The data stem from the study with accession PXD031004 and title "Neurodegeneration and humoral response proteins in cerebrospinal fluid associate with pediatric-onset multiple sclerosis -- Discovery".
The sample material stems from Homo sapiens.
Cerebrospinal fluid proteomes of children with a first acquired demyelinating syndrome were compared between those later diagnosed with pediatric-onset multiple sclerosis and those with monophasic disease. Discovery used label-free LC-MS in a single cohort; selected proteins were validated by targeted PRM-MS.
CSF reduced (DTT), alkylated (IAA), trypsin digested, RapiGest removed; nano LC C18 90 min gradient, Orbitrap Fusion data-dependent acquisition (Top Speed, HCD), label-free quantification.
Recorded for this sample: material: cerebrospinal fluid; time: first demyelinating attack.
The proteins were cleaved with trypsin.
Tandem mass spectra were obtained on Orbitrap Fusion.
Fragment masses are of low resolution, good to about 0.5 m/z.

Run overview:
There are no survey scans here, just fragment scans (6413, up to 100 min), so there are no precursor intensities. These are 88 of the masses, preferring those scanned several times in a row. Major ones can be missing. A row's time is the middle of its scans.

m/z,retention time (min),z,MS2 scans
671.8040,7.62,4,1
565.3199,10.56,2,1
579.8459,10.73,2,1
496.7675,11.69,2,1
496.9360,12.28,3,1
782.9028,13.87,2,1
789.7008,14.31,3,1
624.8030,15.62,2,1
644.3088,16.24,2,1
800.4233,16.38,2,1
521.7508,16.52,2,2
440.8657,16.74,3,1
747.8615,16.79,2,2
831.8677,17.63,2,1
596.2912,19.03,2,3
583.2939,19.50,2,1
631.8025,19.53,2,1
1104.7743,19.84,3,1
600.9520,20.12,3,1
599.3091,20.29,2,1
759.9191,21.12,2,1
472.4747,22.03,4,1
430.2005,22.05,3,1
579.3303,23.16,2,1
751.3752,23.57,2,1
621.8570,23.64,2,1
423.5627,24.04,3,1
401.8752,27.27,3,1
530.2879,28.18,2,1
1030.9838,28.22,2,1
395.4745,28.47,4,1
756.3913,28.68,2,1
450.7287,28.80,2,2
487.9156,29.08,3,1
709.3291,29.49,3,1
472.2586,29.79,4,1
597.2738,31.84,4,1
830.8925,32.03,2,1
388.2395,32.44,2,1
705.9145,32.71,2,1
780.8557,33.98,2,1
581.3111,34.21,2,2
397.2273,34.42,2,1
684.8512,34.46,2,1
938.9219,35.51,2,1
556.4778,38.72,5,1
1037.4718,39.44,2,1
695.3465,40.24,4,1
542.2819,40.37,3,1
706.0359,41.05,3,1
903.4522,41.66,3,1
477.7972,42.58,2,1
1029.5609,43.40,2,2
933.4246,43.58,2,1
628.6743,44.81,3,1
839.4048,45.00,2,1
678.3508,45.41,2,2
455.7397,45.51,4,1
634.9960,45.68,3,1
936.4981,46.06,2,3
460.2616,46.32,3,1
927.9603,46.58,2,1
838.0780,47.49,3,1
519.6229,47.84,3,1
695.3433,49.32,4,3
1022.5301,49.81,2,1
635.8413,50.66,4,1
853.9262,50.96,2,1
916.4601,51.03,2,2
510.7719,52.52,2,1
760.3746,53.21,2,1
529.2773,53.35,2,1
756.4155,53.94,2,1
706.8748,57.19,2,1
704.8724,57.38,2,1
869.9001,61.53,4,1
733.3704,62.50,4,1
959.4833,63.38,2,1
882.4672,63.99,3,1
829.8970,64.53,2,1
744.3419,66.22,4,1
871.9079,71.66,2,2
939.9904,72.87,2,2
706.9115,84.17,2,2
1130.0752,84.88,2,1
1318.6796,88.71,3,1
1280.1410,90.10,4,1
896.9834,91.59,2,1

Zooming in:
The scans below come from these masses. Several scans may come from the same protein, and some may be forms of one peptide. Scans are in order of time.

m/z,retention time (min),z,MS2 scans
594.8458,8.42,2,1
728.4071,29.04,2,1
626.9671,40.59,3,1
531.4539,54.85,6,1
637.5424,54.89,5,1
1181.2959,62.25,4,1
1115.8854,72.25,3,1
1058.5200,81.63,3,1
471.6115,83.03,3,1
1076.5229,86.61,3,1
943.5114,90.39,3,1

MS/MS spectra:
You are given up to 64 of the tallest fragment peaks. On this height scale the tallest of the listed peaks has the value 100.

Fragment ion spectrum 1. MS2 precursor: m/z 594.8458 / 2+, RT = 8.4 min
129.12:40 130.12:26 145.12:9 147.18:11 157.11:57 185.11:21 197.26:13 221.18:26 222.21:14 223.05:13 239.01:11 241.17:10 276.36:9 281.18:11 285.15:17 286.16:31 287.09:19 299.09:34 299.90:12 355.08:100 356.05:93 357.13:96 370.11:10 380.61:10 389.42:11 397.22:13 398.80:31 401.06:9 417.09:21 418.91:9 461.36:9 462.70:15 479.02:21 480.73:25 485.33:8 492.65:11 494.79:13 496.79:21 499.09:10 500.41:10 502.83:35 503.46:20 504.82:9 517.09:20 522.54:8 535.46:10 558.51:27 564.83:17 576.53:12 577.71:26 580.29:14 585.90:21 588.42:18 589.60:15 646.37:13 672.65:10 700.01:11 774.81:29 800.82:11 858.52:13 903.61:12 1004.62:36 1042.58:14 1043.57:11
Ions assigned: 157.11: a2 | 129.12: y1-H2O | 1004.62: y8 | 502.83: y8++ | 286.16: b3 | 585.90: precursor-H2O++ | 185.11: b2 | 1042.58: b9 | 646.37: y5 | 397.22: b4-H2O | 903.61: y7 | 1043.57: b9 isotope | 389.42: y3 | 147.18: y1
Best match: AITEKEKIEK [99%]

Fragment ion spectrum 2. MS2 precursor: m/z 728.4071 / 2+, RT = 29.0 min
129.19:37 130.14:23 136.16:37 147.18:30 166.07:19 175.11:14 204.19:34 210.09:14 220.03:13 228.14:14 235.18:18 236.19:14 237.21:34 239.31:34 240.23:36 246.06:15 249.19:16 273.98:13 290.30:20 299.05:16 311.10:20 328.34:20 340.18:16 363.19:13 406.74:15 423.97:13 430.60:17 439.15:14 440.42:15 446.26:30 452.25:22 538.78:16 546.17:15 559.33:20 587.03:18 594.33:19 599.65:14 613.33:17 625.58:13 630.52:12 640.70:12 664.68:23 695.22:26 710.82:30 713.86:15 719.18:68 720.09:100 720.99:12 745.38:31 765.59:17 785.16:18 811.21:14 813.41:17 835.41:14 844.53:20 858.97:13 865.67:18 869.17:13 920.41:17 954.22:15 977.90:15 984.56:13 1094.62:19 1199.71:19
Ions assigned: 719.18: precursor-H2O++ | 129.19: y1-H2O | 240.23: b2-NH3 | 204.19: y2 | 239.31: b2-H2O | 745.38: y7 | 147.18: y1 | 446.26: y5 | 664.68: y13++ | 328.34: b3 | 844.53: y8 | 559.33: y6 | 594.33: b6-H2O | 1199.71: y12
Best match: QKAGVQVWLGANGK [99%]

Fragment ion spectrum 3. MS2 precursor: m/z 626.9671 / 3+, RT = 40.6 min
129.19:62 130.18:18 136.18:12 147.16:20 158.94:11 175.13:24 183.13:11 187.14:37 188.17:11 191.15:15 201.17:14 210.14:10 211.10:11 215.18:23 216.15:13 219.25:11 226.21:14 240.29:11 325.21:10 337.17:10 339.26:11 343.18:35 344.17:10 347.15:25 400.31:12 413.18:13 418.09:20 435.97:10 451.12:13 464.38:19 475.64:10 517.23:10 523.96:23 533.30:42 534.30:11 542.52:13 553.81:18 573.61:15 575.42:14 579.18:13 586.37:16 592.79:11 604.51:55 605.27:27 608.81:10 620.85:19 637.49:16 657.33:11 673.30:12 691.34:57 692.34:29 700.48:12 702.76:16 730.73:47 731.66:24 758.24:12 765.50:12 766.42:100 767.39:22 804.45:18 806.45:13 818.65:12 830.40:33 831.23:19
Ions assigned: no ion series assigned
Best match: no confident match

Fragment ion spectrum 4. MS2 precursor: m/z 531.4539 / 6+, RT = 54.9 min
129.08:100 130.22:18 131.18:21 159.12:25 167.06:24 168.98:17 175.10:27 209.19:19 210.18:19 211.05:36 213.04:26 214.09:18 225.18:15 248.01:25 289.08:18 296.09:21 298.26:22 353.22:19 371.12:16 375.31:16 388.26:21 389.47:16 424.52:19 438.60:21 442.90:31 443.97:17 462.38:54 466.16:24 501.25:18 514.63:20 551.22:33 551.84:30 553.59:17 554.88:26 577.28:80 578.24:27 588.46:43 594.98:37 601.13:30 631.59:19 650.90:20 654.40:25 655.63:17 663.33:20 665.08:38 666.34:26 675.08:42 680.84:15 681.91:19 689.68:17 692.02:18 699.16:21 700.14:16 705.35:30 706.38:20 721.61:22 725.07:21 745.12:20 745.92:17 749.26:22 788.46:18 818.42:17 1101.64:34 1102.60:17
Ions assigned: 577.28: y5 | 462.38: y4 | 675.08: b12++ | 594.98: y10++ | 1101.64: y9 | 551.22: y9++ | 705.35: y6 | 578.24: y5 isotope | 175.10: y1 | 159.12: immonium W | 248.01: b2 | 663.33: y11++ | 353.22: y6++ | 788.46: b14++ | 1102.60: y9 isotope | 818.42: y7 | 375.31: y3
Best match: SC[Carbamidomethyl]GLHQLLRGPEVQLVAHSPWLKDSLSR [99%]

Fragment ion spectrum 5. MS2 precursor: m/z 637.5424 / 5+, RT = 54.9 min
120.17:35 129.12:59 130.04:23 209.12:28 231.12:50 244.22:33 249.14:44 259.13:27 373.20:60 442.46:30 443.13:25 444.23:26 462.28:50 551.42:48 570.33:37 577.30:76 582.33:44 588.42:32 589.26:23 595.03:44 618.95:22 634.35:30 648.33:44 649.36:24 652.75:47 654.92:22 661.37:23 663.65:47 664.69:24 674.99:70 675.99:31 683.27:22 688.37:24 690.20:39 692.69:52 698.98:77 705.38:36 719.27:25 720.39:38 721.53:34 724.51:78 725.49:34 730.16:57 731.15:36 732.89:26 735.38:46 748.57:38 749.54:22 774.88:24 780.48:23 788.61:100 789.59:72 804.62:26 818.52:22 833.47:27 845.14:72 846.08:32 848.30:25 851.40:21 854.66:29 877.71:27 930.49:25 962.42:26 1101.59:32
The same neutral mass as scan 4, in a different charge state and at about the same time. Shared peaks include scan 4's b14++, y4, y5, y6, y7, y9, y9++ and y10++.
Ions assigned: 788.61: b14++ | 724.51: b13++ | 698.98: y12++ | 577.30: y5 | 845.14: b15++ | 674.99: b12++ | 462.28: y4 | 551.42: y9++ | 595.03: y10++ | 748.57: y13++ | 705.38: y6 | 1101.59: y9 | 444.23: y4-H2O | 930.49: b17++ | 688.37: y6-NH3 or y18+++ | 683.27: b6 | 818.52: y7
Best match: SC[Carbamidomethyl]GLHQLLRGPEVQLVAHSPWLKDSLSR [99%]

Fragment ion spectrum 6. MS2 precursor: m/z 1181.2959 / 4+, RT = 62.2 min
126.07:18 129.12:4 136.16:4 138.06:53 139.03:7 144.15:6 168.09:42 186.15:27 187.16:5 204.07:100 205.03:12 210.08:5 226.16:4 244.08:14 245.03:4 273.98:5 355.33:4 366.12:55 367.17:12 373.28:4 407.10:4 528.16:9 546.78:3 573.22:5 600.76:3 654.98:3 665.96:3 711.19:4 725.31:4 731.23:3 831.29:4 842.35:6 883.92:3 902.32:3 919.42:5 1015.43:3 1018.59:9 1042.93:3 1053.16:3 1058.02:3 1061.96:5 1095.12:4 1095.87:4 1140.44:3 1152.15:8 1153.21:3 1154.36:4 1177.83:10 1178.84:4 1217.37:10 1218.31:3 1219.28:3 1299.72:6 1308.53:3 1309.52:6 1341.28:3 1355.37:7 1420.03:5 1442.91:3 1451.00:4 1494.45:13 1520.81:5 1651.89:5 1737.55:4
Ions assigned: 244.08: y2 | 1217.37: b21++ | 1355.37: b23++ | 842.35: y14++ | 136.16: immonium Y | 129.12: y1-H2O | 355.33: y3-H2O | 373.28: y3 | 226.16: y2-H2O | 1095.12: b19++ | 1308.53: y11 | 654.98: y11++ | 1140.44: y29+++
Best match: TNTFRPTMPEEVTRPNYPGIMYLQSDFDLGC[Carbamidomethyl]TC[Carbamidomethyl]DDKVEPK [90%]

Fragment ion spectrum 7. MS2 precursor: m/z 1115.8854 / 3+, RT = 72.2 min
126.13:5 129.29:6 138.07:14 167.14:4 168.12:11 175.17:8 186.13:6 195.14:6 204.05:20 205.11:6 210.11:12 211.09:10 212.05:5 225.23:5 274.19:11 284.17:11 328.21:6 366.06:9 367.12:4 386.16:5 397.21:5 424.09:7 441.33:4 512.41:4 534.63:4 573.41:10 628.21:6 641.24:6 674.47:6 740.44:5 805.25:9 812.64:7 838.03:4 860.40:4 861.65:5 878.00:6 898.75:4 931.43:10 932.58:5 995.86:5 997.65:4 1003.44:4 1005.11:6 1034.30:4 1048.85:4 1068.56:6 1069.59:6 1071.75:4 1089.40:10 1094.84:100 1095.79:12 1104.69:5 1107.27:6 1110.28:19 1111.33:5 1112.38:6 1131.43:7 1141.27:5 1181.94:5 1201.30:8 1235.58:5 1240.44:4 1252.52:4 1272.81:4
Ions assigned: 1110.28: precursor-H2O+++ | 573.41: y5 | 931.43: y8 | 175.17: y1 | 1068.56: y9 | 674.47: y6 | 129.29: a1 | 932.58: y8 isotope | 1272.81: b21++ | 898.75: y15++
Best match: RM[Oxidation]PC[Carbamidomethyl]AEDYLSVVLNQLC[Carbamidomethyl]VLHEKTPVSDR [90%]

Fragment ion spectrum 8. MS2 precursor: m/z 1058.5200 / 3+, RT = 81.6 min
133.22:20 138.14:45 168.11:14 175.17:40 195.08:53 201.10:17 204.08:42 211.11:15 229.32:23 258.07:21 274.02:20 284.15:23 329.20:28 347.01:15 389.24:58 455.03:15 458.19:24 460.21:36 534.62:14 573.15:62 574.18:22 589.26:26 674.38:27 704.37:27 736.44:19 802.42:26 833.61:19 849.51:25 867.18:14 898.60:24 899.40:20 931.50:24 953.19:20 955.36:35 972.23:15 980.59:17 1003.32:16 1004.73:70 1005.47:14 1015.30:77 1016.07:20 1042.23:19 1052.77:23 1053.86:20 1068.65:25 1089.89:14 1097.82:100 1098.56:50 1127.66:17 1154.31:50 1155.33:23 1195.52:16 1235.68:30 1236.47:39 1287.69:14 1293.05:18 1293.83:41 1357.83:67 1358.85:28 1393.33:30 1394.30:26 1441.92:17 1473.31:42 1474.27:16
Relative to scan 7, the neutral mass is about 172.10 Da lighter. The peaks in common include that scan's y1, y5, y6, y8, y9 and y15++.
Ions assigned: 1097.82: y19++ | 1015.30: y26+++ | 1004.73: y17++ | 1357.83: y23++ | 573.15: y5 | 389.24: b3 | 195.08: b3++ | 1154.31: y20++ | 1473.31: y25++ | 175.17: y1 | 460.21: b4 | 955.36: y16++ | 1393.33: y24++ | 1235.68: y21++ | 674.38: y6 | 704.37: b6 | 589.26: b5 | 802.42: y7 | 1068.65: y9 | 458.19: y4-H2O | 898.60: y15++ | 931.50: y8 | 1052.77: precursor-H2O+++ | 574.18: y5 isotope | 201.10: a2 | 211.11: b2-H2O
Best match: MPC[Carbamidomethyl]AEDYLSVVLNQLC[Carbamidomethyl]VLHEKTPVSDR [99%]

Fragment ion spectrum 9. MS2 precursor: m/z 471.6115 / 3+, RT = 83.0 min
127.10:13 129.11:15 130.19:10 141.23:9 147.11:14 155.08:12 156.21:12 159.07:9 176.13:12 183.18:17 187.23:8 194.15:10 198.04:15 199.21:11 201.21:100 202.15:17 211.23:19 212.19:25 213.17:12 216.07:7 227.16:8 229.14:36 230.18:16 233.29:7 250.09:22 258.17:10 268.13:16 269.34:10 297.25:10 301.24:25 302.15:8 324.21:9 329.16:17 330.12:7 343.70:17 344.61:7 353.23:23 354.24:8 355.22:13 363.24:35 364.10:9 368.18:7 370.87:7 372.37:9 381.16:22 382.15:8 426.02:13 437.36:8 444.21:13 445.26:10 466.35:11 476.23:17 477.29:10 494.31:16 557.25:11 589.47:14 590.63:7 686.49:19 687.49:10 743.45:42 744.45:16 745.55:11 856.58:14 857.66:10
Ions assigned: 201.21: a2 | 743.45: y7 | 229.14: b2 | 363.24: y3 | 250.09: y2 | 686.49: y6 | 476.23: y4 | 343.70: y6++ | 744.45: y7 isotope | 129.11: y1-H2O | 589.47: y5 | 147.11: y1 | 856.58: y8 | 444.21: b5 | 355.22: b8-H2O++ | 557.25: b6 or y11++ | 687.49: y6 isotope | 364.10: y3 isotope | 372.37: y7++ | 590.63: y5 isotope
Best match: DIASGLIGPLIICK [99%]

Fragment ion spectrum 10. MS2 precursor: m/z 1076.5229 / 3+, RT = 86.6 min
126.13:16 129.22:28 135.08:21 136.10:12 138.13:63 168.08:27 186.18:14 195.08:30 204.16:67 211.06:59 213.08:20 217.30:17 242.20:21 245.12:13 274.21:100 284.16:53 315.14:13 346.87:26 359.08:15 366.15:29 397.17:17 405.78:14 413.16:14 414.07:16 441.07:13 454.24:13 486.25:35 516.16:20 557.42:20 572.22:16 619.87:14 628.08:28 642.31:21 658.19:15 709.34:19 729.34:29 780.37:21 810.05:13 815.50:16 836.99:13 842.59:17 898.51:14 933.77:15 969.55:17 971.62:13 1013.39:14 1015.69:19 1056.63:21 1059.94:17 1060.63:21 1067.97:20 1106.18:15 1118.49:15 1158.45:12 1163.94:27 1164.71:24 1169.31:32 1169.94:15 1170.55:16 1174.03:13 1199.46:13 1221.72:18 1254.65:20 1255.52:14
Ions assigned: 274.21: y2 | 486.25: y4 | 1169.31: b12 | 195.08: y3++ | 729.34: y7 | 628.08: y11++ | 1056.63: b11 | 557.42: y5 | 1254.65: y11 | 709.34: y12++ | 842.59: y8 | 126.13: b2++ | 815.50: b16-H2O++ | 658.19: y6 | 1255.52: y11 isotope | 971.62: y9
Best match: HLSASMGGSVEIPFSFYYPWELATAPDVR [90%]

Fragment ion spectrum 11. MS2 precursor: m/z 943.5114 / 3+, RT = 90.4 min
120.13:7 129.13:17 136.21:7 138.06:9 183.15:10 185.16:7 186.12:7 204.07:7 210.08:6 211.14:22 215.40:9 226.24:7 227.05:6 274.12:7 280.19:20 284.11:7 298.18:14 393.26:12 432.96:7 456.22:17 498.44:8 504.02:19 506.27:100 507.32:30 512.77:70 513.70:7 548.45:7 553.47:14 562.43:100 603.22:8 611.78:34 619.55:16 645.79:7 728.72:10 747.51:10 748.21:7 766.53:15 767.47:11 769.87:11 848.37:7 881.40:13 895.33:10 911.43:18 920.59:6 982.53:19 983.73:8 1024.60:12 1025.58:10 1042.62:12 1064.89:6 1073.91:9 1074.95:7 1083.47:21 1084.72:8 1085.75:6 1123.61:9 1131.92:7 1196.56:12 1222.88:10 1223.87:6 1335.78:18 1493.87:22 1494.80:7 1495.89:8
Ions assigned: 611.78: y16+++ or y10++ | 1493.87: b14 | 982.53: b18++ | 1335.78: y11 | 129.13: y1-H2O | 1196.56: b22++ | 1024.60: y18++ | 747.51: b14++ | 1222.88: y10 | 138.06: y2++ | 1494.80: b14 isotope | 136.21: immonium Y | 848.37: y7-NH3 | 120.13: immonium F | 1223.87: y10 isotope
Best match: LIDPQVDESRVLGALLPFLDAQYQK [70%]

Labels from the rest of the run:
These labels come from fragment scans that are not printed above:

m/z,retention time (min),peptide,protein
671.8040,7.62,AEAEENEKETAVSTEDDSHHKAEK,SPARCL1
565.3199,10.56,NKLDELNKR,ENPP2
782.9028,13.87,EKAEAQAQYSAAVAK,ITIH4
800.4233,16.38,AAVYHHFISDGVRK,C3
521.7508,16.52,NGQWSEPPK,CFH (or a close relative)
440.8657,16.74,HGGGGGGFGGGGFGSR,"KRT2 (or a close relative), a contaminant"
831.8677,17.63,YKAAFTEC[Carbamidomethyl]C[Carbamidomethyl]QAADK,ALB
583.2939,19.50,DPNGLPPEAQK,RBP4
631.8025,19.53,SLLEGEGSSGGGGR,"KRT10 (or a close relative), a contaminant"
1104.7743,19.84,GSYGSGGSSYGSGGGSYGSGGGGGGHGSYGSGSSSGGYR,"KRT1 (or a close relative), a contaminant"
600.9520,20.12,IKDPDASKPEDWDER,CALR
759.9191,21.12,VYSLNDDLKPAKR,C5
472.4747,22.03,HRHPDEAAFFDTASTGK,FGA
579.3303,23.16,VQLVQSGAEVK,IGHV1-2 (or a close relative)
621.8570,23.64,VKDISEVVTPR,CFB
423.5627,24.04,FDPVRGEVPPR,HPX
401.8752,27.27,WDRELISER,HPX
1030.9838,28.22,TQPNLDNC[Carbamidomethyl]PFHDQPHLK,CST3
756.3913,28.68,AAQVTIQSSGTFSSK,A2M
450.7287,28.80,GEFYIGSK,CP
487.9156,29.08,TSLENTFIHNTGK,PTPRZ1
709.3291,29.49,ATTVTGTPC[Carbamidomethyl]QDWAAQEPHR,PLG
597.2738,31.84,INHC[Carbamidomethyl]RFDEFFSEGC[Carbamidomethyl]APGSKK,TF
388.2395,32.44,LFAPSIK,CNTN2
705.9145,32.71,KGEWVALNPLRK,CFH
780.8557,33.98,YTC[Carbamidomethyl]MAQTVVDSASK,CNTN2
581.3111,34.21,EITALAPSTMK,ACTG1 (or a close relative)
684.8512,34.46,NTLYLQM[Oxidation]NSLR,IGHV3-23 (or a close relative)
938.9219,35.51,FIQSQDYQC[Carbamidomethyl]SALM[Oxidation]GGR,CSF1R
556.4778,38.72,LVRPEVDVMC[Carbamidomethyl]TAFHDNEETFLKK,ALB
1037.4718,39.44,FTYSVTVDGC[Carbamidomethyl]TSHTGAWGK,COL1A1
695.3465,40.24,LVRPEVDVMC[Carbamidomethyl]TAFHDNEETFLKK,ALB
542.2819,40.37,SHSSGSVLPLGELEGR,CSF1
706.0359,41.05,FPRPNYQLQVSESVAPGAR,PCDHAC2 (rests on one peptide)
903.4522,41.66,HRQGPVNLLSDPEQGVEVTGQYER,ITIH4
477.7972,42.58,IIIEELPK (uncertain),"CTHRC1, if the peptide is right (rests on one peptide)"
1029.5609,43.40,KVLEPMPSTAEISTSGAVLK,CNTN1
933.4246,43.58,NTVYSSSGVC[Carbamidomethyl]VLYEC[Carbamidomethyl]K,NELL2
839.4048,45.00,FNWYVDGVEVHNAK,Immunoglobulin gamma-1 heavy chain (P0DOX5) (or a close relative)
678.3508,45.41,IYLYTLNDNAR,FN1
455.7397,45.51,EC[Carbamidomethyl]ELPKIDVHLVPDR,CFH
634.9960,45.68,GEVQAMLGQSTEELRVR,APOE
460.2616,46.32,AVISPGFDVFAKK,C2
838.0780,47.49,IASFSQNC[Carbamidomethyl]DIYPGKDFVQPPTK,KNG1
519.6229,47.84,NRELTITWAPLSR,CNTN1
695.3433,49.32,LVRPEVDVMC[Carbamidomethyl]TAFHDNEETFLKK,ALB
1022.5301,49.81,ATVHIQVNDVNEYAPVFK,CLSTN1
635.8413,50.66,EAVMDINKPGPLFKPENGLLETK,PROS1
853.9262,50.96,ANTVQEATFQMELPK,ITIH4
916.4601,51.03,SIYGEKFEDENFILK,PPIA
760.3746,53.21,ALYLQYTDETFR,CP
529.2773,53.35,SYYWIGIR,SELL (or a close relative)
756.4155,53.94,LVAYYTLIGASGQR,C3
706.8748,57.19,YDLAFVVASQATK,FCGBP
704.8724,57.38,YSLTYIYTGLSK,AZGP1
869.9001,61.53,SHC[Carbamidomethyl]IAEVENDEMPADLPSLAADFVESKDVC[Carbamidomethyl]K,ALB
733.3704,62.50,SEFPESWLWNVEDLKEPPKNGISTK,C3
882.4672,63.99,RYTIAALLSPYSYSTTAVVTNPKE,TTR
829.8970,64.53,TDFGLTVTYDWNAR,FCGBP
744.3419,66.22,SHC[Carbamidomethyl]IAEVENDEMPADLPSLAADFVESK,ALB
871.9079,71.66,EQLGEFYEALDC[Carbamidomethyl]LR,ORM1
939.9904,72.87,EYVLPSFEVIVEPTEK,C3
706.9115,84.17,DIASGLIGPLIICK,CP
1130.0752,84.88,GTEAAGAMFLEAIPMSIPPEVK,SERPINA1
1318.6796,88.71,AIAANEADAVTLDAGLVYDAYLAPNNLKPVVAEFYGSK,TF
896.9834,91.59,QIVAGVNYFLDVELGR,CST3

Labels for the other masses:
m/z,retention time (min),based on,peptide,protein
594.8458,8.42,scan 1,AITEKEKIEK,SCG3
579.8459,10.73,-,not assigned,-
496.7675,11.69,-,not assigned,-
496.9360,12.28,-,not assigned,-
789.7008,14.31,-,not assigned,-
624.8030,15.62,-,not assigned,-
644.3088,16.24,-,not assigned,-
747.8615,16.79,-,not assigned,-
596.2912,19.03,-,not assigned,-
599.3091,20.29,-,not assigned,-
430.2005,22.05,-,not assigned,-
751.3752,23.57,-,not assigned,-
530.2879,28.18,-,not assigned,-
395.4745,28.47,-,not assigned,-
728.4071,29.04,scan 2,QKAGVQVWLGANGK,FCGBP
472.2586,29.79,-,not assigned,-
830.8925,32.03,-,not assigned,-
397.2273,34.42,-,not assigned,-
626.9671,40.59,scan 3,not assigned,-
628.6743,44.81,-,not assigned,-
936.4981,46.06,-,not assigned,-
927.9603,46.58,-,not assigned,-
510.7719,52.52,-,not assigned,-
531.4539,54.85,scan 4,SC[Carbamidomethyl]GLHQLLRGPEVQLVAHSPWLKDSLSR,C4B (or a close relative)
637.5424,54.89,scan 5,SC[Carbamidomethyl]GLHQLLRGPEVQLVAHSPWLKDSLSR,C4B (or a close relative)
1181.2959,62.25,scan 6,TNTFRPTMPEEVTRPNYPGIMYLQSDFDLGC[Carbamidomethyl]TC[Carbamidomethyl]DDKVEPK,ENPP2
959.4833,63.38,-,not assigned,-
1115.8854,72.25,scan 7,RM[Oxidation]PC[Carbamidomethyl]AEDYLSVVLNQLC[Carbamidomethyl]VLHEKTPVSDR,ALB
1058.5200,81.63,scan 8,MPC[Carbamidomethyl]AEDYLSVVLNQLC[Carbamidomethyl]VLHEKTPVSDR,ALB
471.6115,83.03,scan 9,DIASGLIGPLIICK,CP
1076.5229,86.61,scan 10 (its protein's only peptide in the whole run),HLSASMGGSVEIPFSFYYPWELATAPDVR,PILRA (rests on one peptide)
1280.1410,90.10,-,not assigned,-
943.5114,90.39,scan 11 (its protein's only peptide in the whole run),LIDPQVDESRVLGALLPFLDAQYQK (uncertain),"RNF213, if the peptide is right (rests on one peptide)"

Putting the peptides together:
- Scans 7 and 8: 2 peptides of Albumin (ALB, P02768). These scans cover residues 469-496 of its 609 residues.